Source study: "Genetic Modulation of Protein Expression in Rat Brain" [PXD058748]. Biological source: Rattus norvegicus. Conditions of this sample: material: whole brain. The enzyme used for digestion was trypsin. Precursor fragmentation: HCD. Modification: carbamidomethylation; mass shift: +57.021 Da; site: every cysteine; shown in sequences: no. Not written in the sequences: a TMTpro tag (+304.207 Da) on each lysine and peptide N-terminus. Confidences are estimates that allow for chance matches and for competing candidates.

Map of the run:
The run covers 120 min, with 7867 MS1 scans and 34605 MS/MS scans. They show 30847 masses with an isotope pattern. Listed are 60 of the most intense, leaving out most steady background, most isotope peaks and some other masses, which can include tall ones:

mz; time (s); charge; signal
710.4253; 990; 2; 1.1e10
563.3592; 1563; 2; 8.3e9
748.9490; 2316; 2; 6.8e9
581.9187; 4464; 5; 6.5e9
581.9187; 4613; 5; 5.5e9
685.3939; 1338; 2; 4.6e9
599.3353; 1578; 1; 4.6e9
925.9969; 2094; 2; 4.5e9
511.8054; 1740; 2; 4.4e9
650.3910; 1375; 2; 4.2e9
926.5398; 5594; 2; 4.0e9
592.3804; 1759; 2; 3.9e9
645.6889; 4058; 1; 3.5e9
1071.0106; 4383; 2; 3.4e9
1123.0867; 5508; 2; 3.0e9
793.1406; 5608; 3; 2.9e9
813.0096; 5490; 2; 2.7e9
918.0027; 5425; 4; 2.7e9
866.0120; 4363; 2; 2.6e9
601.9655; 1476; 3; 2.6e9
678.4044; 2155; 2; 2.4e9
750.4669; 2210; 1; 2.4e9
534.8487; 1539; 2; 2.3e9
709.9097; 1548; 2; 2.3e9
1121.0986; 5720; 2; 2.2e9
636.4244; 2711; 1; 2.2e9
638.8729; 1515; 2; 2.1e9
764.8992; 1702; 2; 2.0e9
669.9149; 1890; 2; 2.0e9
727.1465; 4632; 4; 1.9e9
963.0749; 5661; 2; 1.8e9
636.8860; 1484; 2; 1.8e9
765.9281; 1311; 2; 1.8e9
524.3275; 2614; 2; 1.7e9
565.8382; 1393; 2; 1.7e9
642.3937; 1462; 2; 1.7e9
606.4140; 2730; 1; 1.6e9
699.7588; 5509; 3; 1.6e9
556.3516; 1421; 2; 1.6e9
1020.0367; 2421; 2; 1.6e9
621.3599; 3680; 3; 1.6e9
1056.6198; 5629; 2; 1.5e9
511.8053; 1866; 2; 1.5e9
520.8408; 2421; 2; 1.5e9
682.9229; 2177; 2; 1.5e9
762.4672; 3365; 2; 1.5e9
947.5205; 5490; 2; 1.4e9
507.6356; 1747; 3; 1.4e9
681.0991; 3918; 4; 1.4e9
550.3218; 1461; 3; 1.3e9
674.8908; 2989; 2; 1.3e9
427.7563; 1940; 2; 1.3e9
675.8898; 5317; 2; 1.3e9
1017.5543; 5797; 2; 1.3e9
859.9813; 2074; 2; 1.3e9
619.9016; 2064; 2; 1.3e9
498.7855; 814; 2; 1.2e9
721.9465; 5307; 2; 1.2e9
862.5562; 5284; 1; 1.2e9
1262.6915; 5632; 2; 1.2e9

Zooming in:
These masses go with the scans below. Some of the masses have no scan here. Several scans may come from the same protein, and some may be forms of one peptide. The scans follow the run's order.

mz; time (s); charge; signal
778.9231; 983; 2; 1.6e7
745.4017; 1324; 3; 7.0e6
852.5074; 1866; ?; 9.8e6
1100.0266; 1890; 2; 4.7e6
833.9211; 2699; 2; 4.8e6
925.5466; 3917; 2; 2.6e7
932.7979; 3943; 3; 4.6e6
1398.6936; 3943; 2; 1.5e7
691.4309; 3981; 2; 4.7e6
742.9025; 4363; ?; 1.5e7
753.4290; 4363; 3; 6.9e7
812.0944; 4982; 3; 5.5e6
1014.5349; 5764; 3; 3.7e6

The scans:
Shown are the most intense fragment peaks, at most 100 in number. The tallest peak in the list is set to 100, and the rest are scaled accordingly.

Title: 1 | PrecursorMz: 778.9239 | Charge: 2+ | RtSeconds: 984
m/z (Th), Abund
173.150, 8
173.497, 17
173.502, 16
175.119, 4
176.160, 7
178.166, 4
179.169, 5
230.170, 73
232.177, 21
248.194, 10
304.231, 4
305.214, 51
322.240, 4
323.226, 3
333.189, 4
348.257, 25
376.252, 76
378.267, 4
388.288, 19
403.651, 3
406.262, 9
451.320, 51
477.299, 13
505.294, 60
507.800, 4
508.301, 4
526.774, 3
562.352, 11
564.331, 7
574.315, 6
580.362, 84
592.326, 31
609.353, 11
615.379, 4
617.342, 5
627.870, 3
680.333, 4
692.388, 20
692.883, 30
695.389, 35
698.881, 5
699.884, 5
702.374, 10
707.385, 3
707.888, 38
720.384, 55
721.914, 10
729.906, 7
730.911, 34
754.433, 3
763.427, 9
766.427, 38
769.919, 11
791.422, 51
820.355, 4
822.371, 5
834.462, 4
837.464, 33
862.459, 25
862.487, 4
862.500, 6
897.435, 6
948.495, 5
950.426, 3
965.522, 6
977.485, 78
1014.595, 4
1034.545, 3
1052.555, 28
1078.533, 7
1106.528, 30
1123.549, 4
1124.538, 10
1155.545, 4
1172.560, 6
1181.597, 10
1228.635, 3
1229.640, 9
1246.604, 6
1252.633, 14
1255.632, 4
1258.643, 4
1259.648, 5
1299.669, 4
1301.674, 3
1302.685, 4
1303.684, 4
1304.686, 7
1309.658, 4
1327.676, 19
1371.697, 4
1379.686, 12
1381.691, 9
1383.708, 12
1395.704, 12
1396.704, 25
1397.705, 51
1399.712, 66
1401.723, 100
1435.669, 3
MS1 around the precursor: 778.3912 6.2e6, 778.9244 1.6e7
Peak assignments: 580.362 is y2; 977.485 is b7; 376.252 is b1; 505.294 is b2; 720.384 is b4; 791.422 is b5; 305.214 is tag ion; 451.320 is y1; 766.427 is y4; 695.389 is y3; 837.464 is y5; 592.326 is b3; 1106.528 is b8; 1052.555 is y7; 862.459 is b6; 348.257 is a1; 692.388 is a4; 477.299 is a2; 769.919 is parent-H2O^2; 562.352 is y2-H2O; 702.374 is b4-H2O; 1181.597 is y8; 763.427 is a5; 564.331 is a3; 1078.533 is a8; 965.522 is y6; 574.315 is b3-H2O; 948.495 is y6-NH3; 834.462 is a6; 1034.545 is y7-H2O
Best hit: AESQAADEK - confident
Source protein: SWI/SNF related, matrix associated, actin dependent regulator of chromatin, subfamily c, member 2 (Smarcc2, D4A510)

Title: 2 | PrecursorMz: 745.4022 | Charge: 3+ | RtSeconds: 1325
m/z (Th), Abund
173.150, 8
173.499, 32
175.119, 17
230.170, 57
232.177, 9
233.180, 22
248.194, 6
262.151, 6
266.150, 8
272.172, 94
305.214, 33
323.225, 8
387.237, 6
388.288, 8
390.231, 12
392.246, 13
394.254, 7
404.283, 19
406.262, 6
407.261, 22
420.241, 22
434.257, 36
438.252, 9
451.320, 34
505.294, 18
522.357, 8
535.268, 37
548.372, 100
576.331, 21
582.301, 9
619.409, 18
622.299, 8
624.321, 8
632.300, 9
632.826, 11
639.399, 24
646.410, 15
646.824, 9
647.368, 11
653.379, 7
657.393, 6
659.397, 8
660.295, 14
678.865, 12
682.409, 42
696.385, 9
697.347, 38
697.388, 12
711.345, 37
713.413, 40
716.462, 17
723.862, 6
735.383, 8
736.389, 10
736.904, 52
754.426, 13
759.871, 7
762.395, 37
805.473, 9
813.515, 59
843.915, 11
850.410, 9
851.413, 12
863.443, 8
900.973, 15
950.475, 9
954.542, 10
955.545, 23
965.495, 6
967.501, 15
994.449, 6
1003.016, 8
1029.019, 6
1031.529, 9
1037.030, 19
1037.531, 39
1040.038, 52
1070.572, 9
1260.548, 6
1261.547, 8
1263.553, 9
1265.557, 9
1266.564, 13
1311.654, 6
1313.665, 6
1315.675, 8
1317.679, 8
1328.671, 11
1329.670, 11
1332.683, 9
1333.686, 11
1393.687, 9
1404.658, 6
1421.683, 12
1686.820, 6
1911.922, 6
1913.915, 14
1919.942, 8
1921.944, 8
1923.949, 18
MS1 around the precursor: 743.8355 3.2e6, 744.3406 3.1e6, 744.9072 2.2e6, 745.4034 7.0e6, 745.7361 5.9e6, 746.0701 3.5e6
Peak assignments: 548.372 is y2; 813.515 is y5; 736.904 is y11^2; 711.345 is b11^2; 762.395 is b5; 434.257 is b1; 451.320 is y1; 305.214 is tag ion; 407.261 is y5^2; 576.331 is b3; 505.294 is b2; 619.409 is y3; 716.462 is y4; 900.973 is y15^2; 1421.683 is b11; 843.915 is b14^2; 647.368 is b4; 646.824 is b10^2; 950.475 is b7; 1393.687 is a11; 582.301 is b9^2; 863.443 is b6; 266.150 is PPA internal; 759.871 is b12^2; 406.262 is a1; 1686.820 is b14; 1404.658 is b11-NH3
Best hit: EAAADTSGREEPPAPK - confident
Source protein: Formin-like 1 (Fmnl1, A0A8I5ZYX6)

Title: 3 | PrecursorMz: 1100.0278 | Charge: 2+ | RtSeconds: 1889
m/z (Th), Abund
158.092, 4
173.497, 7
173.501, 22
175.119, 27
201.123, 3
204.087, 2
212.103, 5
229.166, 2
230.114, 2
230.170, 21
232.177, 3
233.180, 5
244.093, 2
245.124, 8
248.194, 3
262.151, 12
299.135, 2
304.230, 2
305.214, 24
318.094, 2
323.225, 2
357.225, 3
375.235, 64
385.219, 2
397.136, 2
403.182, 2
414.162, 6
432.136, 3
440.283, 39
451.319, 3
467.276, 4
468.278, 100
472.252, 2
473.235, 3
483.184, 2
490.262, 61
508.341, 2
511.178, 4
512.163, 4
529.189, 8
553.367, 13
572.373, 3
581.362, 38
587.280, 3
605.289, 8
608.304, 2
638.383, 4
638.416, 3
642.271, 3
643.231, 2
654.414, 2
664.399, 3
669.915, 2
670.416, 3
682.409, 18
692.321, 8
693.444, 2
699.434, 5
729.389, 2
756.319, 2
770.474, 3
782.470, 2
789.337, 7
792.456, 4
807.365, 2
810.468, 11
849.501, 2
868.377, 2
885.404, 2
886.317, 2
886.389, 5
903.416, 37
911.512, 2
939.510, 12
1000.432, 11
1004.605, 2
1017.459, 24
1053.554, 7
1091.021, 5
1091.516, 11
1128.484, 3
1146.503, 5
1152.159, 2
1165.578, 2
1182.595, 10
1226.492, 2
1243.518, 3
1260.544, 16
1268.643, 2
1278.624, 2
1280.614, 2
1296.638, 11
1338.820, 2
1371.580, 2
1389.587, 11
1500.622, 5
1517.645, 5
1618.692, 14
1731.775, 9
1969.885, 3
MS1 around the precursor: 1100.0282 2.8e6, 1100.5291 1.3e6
Peak assignments: 468.278 is b1; 375.235 is y3; 490.262 is y4; 440.283 is a1; 581.362 is b2; 903.416 is y8; 175.119 is y1; 305.214 is tag ion; 1017.459 is y9; 682.409 is b3; 1260.544 is y11; 1618.692 is y14; 553.367 is a2; 262.151 is y2; 939.510 is b5; 810.468 is b4; 1296.638 is b8; 1000.432 is y9-NH3; 1091.516 is parent-NH3^2; 1389.587 is y12; 1182.595 is b7; 1731.775 is y15; 245.124 is y2-NH3; 692.321 is y6; 529.189 is PNSDD internal; 605.289 is y5; 789.337 is y7-NH3; 1053.554 is b6; 414.162 is PNSD internal; 212.103 is NP internal; 886.389 is y8-NH3; 1517.645 is y13; 1146.503 is y10; 1500.622 is y13-NH3; 1091.021 is parent-H2O^2; 158.092 is y1-NH3; 792.456 is b4-H2O; 357.225 is y3-H2O; 432.136 is NSDD internal; 1243.518 is y11-NH3; 664.399 is b3-H2O; 201.123 is IS internal; 473.235 is y4-NH3; 642.271 is PNSDDI internal; 1128.484 is y10-H2O; 587.280 is y5-H2O; 472.252 is y4-H2O; 299.135 is PNS internal; 654.414 is a3; 911.512 is a5; 1278.624 is b8-H2O; 244.093 is EN internal; 230.114 is TQ internal; 1268.643 is a8; 1165.578 is b7-NH3; 1371.580 is y12-H2O; 318.094 is SDD internal; 885.404 is y8-H2O; 782.470 is a4
Best hit: YITQENENPNSDDISR - confident
Source protein: Follistatin-like 5 (Fstl5, A0A096MK67)

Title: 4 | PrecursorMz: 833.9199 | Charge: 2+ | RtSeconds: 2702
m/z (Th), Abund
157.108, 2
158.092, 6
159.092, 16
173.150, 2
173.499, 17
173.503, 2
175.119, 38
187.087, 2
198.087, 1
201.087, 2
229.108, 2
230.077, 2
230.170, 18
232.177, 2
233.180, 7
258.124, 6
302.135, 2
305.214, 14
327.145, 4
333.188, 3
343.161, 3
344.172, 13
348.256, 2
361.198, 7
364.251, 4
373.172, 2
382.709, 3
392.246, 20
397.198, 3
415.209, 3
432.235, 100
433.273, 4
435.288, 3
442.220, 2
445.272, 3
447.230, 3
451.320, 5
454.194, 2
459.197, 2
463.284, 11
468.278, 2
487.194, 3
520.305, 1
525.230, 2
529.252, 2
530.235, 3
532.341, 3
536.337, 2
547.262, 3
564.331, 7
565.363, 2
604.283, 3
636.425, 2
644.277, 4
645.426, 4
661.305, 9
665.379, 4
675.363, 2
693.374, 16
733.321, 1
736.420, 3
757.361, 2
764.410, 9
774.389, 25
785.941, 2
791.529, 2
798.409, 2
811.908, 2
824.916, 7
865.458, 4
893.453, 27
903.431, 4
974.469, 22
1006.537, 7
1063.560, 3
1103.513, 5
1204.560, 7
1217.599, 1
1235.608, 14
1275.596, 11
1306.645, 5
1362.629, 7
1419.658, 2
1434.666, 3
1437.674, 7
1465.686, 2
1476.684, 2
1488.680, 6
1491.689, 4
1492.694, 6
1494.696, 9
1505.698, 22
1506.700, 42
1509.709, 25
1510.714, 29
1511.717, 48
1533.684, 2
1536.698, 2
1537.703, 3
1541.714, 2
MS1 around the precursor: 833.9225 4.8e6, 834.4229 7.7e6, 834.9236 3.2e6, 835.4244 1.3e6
Peak assignments: 432.235 is y3; 175.119 is y1; 893.453 is b6; 774.389 is y7; 974.469 is y9; 392.246 is b1; 159.092 is imm. W; 693.374 is b4; 305.214 is tag ion; 1235.608 is b10; 344.172 is y2-NH3; 1275.596 is y12; 463.284 is b2; 764.410 is b5; 661.305 is y6; 564.331 is b3; 1006.537 is b7; 824.916 is parent-H2O^2; 361.198 is y2; 1204.560 is y11; 258.124 is AW internal; 158.092 is y1-NH3; 1103.513 is y10; 1306.645 is b11; 644.277 is y6-NH3; 364.251 is a1; 865.458 is a6; 665.379 is a4; 903.431 is y8; 343.161 is LGGD internal; 1063.560 is b8; 530.235 is y4-NH3; 415.209 is y3-NH3; 547.262 is y4; 736.420 is a5; 435.288 is a2; 445.272 is b2-H2O; 604.283 is y5; 230.077 is GGD internal; 302.135 is ATE internal; 536.337 is a3; 675.363 is b4-H2O; 529.252 is y4-H2O; 157.108 is y1-H2O; 373.172 is ATEA internal; 201.087 is EA internal; 757.361 is y7-NH3; 1217.599 is b10-H2O
Best hit: SATEAELGGDAWR - confident
Source protein: DNA topoisomerase (Top3b, D4A9Z2)

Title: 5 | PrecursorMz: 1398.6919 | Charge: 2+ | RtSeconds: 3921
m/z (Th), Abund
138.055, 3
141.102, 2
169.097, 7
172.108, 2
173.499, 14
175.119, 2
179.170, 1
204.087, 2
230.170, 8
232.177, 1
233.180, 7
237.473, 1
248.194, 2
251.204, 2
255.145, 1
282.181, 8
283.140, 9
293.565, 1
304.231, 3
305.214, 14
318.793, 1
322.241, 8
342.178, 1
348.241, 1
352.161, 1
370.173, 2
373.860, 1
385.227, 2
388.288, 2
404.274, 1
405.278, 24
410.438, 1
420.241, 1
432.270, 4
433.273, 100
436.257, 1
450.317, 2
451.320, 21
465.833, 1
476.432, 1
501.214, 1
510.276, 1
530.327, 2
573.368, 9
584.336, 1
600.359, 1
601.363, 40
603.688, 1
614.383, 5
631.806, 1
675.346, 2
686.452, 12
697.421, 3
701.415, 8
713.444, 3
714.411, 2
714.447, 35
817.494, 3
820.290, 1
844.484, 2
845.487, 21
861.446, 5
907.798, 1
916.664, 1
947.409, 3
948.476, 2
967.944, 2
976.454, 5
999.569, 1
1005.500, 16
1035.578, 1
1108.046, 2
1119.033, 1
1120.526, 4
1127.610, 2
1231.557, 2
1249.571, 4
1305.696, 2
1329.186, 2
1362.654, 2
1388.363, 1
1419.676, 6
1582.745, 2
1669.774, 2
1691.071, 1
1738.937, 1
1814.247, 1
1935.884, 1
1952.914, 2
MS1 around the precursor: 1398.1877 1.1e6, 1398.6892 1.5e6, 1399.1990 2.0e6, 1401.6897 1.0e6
Peak assignments: 433.273 is b1; 601.363 is b3; 714.447 is b4; 405.278 is a1; 451.320 is y1; 845.487 is b5; 1005.500 is y6; 305.214 is tag ion; 686.452 is a4; 283.140 is PGQ internal; 573.368 is a3; 282.181 is PAI internal; 701.415 is y3; 169.097 is PA internal; 1419.676 is y10; 614.383 is y2; 861.446 is y4; 976.454 is y15^2; 1120.526 is y7; 1249.571 is y8; 817.494 is a5; 697.421 is b4-NH3; 1669.774 is y12; 948.476 is y5; 530.327 is b2; 967.944 is y15-NH3^2; 1362.654 is y9; 370.173 is PGQS internal; 1127.610 is b8; 141.102 is PA-CO internal; 1582.745 is y11; 1231.557 is y8-H2O; 999.569 is b7; 584.336 is b3-NH3; 510.276 is PAIMP internal
Best hit: QPAIMPGQSYGLEDGSCSYK - confident
Source protein: Heterogeneous nuclear ribonucleoprotein L (Hnrnpl, F1LQ48)

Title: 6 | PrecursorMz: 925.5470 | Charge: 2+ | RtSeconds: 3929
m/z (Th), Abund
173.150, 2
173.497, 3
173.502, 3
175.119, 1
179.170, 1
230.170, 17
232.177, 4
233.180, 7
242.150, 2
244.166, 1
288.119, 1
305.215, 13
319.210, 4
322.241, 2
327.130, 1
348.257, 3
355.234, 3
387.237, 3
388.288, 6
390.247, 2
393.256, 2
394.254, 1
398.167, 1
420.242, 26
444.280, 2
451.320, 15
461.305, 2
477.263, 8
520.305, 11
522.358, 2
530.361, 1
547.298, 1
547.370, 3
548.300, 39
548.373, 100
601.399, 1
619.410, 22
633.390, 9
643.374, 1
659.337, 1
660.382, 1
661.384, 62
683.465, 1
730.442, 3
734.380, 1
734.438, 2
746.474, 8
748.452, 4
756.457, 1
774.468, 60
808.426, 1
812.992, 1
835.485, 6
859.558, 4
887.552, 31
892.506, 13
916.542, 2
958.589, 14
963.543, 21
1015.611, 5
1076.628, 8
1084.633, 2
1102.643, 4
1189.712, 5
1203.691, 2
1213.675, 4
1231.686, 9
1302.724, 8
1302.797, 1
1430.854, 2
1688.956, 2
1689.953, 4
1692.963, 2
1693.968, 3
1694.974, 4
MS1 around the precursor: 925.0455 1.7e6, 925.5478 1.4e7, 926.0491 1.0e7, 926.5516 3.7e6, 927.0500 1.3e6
Peak assignments: 548.373 is y2; 661.384 is b4; 774.468 is b5; 548.300 is b3; 887.552 is b6; 420.242 is b1; 619.410 is y3; 963.543 is y7; 451.320 is y1; 958.589 is b7; 892.506 is y6; 305.215 is tag ion; 520.305 is a3; 633.390 is a4; 1231.686 is b10; 1302.724 is b11; 477.263 is b2; 746.474 is a5; 1076.628 is y8; 835.485 is y5; 1015.611 is b8; 1189.712 is y9; 1102.643 is b9; 748.452 is y4; 1213.675 is b10-H2O; 859.558 is a6; 355.234 is GALL internal; 730.442 is y4-H2O; 1430.854 is y12; 916.542 is parent-H2O^2; 1203.691 is a10; 1084.633 is b9-H2O; 242.150 is GAL internal; 530.361 is y2-H2O; 756.457 is b5-H2O; 643.374 is b4-H2O; 601.399 is y3-H2O; 288.119 is SEA internal; 1302.797 is y10
Best hit: DGALLIAGSEAPK - confident
Source protein: Potassium voltage-gated channel subfamily KQT member 2 (Kcnq2, O88943)

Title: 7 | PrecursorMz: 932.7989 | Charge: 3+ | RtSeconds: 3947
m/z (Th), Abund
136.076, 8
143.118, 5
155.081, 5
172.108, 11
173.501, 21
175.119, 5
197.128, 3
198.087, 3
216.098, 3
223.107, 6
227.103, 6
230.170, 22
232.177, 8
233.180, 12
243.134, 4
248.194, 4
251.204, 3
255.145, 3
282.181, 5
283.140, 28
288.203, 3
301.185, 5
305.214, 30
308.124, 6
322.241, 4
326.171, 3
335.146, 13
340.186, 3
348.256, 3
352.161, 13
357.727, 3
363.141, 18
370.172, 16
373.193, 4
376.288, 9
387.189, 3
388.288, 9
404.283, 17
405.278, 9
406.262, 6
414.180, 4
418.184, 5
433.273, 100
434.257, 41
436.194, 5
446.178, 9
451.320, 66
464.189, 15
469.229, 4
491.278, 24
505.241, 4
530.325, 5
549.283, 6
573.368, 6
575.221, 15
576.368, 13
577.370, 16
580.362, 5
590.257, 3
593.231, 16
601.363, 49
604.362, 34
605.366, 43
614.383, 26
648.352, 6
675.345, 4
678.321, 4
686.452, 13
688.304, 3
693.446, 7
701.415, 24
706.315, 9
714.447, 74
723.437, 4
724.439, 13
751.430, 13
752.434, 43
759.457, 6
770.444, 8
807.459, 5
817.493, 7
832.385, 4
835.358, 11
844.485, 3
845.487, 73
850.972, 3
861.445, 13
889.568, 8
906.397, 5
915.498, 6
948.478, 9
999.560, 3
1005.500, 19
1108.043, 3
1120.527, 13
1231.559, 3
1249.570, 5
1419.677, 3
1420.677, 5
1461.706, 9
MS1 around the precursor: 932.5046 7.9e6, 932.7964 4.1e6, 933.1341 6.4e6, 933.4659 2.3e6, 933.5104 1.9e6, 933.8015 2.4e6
Same neutral mass as scan 5, in a different charge state and at about the same time. Recurring here: scan 5's y2, y3, y4, y5, y6, y7, y8 and y10.
Peak assignments: 433.273 is b1; 714.447 is b4; 845.487 is b5; 451.320 is y1; 601.363 is b3; 305.214 is tag ion; 283.140 is PGQ internal; 614.383 is y2; 701.415 is y3; 1005.500 is y6; 370.172 is PGQS internal; 1120.527 is y7; 686.452 is a4; 861.445 is y4; 405.278 is a1; 948.478 is y5; 136.076 is imm. Y; 817.493 is a5; 308.124 is SYG internal; 573.368 is a3; 1249.570 is y8; 1420.677 is y10 13C; 530.325 is b2; 282.181 is PAI internal; 414.180 is MPGQ internal; 590.257 is PGQSYG internal; 1231.559 is y8-H2O; 1419.677 is y10; 999.560 is b7
Best hit: QPAIMPGQSYGLEDGSCSYK - confident
Source protein: Heterogeneous nuclear ribonucleoprotein L (Hnrnpl, F1LQ48)

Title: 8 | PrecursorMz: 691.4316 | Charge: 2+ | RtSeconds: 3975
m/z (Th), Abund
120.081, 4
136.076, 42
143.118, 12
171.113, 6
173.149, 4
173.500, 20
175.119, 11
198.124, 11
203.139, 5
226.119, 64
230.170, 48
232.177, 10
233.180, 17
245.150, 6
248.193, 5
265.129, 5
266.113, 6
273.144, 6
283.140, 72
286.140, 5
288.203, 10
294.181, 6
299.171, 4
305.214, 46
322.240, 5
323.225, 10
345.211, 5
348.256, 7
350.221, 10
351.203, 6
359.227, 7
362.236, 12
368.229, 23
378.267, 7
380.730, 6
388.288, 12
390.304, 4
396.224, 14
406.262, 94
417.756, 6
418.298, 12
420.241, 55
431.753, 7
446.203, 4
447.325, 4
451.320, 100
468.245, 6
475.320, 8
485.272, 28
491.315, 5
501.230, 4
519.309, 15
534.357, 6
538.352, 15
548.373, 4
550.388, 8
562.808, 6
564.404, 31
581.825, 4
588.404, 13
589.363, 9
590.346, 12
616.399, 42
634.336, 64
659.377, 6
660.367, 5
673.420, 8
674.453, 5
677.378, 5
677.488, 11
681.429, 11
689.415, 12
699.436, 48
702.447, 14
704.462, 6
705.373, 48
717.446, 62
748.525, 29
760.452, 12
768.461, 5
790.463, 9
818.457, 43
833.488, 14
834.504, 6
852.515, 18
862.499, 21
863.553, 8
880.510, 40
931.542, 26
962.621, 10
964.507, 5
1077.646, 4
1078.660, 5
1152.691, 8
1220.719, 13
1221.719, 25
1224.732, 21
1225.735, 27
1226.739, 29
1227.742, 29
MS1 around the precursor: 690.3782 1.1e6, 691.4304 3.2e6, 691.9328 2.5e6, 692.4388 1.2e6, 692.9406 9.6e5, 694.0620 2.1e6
Peak assignments: 451.320 is y1; 634.336 is b3; 420.241 is b1; 705.373 is b4; 305.214 is tag ion; 818.457 is b5; 564.404 is y2; 748.525 is y4; 931.542 is b6; 519.309 is b2; 677.488 is y3; 962.621 is y6; 790.463 is a5; 863.553 is y5; 491.315 is a2; 286.140 is VDA internal; 677.378 is a4
Best hit: DVDALLK - confident
Source protein: Transcriptional adapter 3 (Tada3, Q4V8F5)

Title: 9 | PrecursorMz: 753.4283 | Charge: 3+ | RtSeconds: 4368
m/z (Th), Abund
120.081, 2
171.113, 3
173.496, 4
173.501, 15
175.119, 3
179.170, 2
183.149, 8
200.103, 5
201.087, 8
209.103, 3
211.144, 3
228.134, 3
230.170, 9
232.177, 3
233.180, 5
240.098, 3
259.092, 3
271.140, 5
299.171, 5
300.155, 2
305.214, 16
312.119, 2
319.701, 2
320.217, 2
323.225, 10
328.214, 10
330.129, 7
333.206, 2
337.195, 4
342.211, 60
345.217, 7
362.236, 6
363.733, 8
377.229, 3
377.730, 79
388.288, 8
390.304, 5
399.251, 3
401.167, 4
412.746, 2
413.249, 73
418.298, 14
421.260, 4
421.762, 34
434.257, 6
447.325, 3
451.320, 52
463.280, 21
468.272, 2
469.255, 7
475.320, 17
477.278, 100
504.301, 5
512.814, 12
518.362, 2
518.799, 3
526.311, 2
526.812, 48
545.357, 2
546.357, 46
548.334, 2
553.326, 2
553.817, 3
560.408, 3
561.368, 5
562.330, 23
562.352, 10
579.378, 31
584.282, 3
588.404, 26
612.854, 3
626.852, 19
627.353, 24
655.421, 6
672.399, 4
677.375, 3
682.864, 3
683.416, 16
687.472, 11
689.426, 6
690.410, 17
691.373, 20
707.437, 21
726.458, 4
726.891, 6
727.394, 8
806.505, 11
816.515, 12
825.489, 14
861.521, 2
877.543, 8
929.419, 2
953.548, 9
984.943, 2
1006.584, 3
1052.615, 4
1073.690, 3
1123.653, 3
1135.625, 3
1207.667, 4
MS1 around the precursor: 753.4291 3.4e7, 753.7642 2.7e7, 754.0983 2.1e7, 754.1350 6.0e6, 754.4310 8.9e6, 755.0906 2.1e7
Peak assignments: 477.278 is b6^2; 377.730 is b4^2; 413.249 is b5^2; 342.211 is b3^2; 451.320 is y1; 526.812 is b7^2; 546.357 is b2; 579.378 is y2; 627.353 is b9^2 13C; 562.330 is b8^2; 707.437 is y3; 691.373 is b10^2; 626.852 is b9^2; 690.410 is y3-NH3; 683.416 is b3; 305.214 is tag ion; 825.489 is b5; 418.298 is b1; 806.505 is y4; 562.352 is y2-NH3; 953.548 is b6; 727.394 is b11^2 13C; 201.087 is AE internal; 877.543 is y5; 330.129 is AEE internal; 726.891 is b11^2; 689.426 is y3-H2O; 655.421 is a3; 299.171 is AQV internal; 561.368 is y2-H2O; 271.140 is AAQ internal; 200.103 is AQ internal; 390.304 is a1; 401.167 is AEEA internal; 1052.615 is b7; 228.134 is QV internal; 1006.584 is y6; 682.864 is b10-NH3^2; 171.113 is VA internal; 259.092 is EE internal; 1135.625 is y7; 1123.653 is b8; 209.103 is HA internal; 553.817 is b8-NH3^2; 312.119 is AEE-H2O internal; 333.206 is b3-H2O^2; 468.272 is b6-H2O^2; 518.362 is a2; 553.326 is b8-H2O^2; 300.155 is VAE internal
Best hit: LQHAAQVAEEAVQQK - confident
Source protein: Coiled-coil domain containing 177 (Ccdc177, D4A8V2)

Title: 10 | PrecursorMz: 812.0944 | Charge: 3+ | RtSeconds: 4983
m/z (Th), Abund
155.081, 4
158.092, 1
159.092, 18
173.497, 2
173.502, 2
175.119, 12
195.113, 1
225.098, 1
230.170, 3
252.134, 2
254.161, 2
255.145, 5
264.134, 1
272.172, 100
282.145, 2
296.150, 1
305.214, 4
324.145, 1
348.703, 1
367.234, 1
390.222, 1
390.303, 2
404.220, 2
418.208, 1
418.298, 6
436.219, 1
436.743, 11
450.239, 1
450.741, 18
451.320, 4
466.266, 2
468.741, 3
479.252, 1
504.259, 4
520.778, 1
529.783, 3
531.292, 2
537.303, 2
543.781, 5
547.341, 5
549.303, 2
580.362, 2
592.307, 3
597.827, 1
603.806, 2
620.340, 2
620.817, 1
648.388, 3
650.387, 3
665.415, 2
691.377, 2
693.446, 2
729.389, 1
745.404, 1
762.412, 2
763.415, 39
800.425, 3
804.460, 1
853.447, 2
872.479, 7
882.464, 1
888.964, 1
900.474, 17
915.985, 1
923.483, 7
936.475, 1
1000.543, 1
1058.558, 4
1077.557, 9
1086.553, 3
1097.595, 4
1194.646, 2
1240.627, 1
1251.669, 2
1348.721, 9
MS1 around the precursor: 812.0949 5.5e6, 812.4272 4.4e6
Peak assignments: 272.172 is y2; 763.415 is b4; 159.092 is imm. W; 450.741 is b5^2; 900.474 is b5; 175.119 is y1; 1348.721 is y14; 872.479 is a5; 418.298 is b1; 255.145 is y2-NH3; 543.781 is b6^2; 547.341 is b2; 155.081 is PG internal; 1058.558 is a6; 305.214 is tag ion; 1097.595 is y11; 1086.553 is b6; 648.388 is b3; 592.307 is b7^2; 800.425 is y8; 252.134 is PGP internal; 254.161 is y2-H2O; 1251.669 is y13; 853.447 is b13^2; 1194.646 is y12; 390.303 is a1; 549.303 is y11^2; 466.266 is PPSLA internal; 282.145 is PPS internal; 537.303 is PPSLAA internal; 729.389 is y7; 620.817 is b8^2; 296.150 is HW-CO internal; 195.113 is PP internal; 264.134 is y5-H2O^2; 1240.627 is b8; 888.964 is b14^2; 597.827 is y12^2; 324.145 is HW internal; 882.464 is b5-H2O; 436.219 is PGPPS internal; 745.404 is b4-H2O; 1000.543 is y10; 158.092 is y1-NH3
Best hit: IETDHWPGPPSLAAIGTDPR - confident
Source protein: Actin-binding LIM protein 1 (Ablim1, A0A8I5Y6A1)

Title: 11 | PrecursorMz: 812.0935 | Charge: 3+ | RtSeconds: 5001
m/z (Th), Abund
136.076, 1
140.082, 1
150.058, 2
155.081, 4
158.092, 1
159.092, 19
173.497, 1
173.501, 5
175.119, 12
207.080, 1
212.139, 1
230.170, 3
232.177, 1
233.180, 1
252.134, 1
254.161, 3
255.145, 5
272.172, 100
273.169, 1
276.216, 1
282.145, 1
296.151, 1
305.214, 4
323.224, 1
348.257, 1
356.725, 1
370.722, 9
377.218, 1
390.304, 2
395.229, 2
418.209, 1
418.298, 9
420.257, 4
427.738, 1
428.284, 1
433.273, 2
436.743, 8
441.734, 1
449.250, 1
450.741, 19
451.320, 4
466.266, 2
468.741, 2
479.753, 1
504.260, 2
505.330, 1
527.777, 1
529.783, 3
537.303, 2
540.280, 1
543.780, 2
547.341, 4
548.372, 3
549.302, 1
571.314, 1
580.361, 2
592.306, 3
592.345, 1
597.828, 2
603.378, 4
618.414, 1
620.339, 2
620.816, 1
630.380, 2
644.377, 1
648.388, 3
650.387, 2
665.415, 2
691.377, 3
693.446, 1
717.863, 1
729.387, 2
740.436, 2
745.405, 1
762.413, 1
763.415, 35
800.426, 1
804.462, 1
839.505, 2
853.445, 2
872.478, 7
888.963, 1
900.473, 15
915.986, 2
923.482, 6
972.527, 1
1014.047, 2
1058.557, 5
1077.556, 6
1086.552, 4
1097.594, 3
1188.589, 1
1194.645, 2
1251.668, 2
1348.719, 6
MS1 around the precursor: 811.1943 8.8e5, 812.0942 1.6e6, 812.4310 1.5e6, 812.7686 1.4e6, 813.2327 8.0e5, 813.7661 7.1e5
The same precursor as scan 10 and at about the same time. Recurring here: that scan's y7, y8, y11, y11^2, y12, y12^2, y13 and y14.
Peak assignments: 272.172 is y2; 763.415 is b4; 159.092 is imm. W; 450.741 is b5^2; 900.473 is b5; 175.119 is y1; 418.298 is b1; 872.478 is a5; 1348.719 is y14; 255.145 is y2-NH3; 1058.557 is a6; 547.341 is b2; 155.081 is PG internal; 305.214 is tag ion; 1086.552 is b6; 1097.594 is y11; 254.161 is y2-H2O; 592.306 is b7^2; 648.388 is b3; 543.780 is b6^2; 537.303 is PPSLAA internal; 390.304 is a1; 1194.645 is y12; 1251.668 is y13; 630.380 is b3-H2O; 729.387 is y7; 395.229 is PPSL internal; 853.445 is b13^2; 597.828 is y12^2; 466.266 is PPSLA internal; 252.134 is PGP internal; 549.302 is y11^2; 620.816 is b8^2; 158.092 is y1-NH3; 888.963 is b14^2; 800.426 is y8; 441.734 is b5-H2O^2; 745.405 is b4-H2O; 717.863 is b10^2; 282.145 is PPS internal
Best hit: IETDHWPGPPSLAAIGTDPR - confident
Source protein: Actin-binding LIM protein 1 (Ablim1, A0A8I5Y6A1)

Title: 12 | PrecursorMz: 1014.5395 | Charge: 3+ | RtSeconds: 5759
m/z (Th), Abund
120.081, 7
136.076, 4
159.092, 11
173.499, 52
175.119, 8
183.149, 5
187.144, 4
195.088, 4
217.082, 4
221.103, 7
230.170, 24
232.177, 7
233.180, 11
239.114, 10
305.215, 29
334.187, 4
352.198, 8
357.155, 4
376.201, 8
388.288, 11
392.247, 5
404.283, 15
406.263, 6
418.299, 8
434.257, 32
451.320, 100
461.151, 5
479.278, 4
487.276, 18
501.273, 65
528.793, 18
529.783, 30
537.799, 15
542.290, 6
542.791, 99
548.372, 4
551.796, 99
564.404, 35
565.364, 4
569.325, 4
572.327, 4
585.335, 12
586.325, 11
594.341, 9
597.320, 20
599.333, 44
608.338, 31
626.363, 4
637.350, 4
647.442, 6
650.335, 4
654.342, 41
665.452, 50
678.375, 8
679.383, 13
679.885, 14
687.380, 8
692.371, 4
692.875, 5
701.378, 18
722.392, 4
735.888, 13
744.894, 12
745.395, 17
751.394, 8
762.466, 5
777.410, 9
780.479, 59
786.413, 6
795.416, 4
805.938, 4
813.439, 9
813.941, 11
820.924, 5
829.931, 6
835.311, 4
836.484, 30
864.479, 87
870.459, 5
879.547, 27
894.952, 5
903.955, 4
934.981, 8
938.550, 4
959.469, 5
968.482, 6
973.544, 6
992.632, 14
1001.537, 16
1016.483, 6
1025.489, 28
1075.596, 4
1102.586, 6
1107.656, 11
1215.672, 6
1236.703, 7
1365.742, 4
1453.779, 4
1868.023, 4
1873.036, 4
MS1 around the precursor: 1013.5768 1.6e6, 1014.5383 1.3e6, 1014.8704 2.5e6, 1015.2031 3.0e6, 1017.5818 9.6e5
Peak assignments: 451.320 is y1; 551.796 is b7^2; 542.791 is b7-H2O^2; 864.479 is b5; 501.273 is b6^2; 780.479 is y4; 665.452 is y3; 599.333 is b8-H2O^2; 654.342 is b3; 564.404 is y2; 434.257 is b1; 608.338 is b8^2; 836.484 is a5; 305.215 is tag ion; 1025.489 is b15^2; 879.547 is y5; 597.320 is b2; 701.378 is b9^2; 745.395 is b10^2 13C; 1001.537 is b6; 992.632 is y6; 735.888 is b10-H2O^2; 744.894 is b10^2; 1107.656 is y7; 159.092 is imm. W; 239.114 is HT internal; 777.410 is y11^2; 751.394 is b4; 352.198 is IHT internal; 1236.703 is y8; 221.103 is HT-H2O internal; 1016.483 is b15-H2O^2; 786.413 is b11-H2O^2; 406.263 is a1; 647.442 is y3-H2O; 829.931 is b12-H2O^2; 1102.586 is b7; 1215.672 is b8; 973.544 is a6; 820.924 is y12^2; 692.875 is b9-H2O^2 13C; 461.151 is SEED internal; 762.466 is y4-H2O; 136.076 is imm. Y; 1365.742 is y9; 692.371 is b9-H2O^2; 569.325 is a2; 217.082 is SE internal; 334.187 is IHT-H2O internal; 795.416 is b11^2
Best hit: EYGPIHTLWSTSEEDLVDTLK - confident
Source protein: Sorting nexin 7 (Snx7, F7EXP7)

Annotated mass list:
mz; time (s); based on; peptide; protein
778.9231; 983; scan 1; AESQAADEK; Smarcc2
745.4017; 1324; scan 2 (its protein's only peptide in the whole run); EAAADTSGREEPPAPK; Fmnl1 (rests on one peptide)
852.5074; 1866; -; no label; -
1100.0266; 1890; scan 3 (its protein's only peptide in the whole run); YITQENENPNSDDISR; Fstl5 (rests on one peptide)
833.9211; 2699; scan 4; SATEAELGGDAWR; Top3b
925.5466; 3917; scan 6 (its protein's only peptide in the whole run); DGALLIAGSEAPK; Kcnq2 (rests on one peptide)
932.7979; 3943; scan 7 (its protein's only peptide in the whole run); QPAIMPGQSYGLEDGSCSYK; Hnrnpl (rests on one peptide)
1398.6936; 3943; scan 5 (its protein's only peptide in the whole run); QPAIMPGQSYGLEDGSCSYK; Hnrnpl (rests on one peptide)
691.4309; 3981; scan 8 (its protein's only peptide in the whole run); DVDALLK; Tada3 (rests on one peptide)
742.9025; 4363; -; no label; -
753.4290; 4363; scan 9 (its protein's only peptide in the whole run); LQHAAQVAEEAVQQK; Ccdc177 (rests on one peptide)
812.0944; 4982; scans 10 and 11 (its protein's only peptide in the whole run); IETDHWPGPPSLAAIGTDPR; Ablim1 (rests on one peptide)
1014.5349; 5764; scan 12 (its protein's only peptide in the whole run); EYGPIHTLWSTSEEDLVDTLK; Snx7 (rests on one peptide)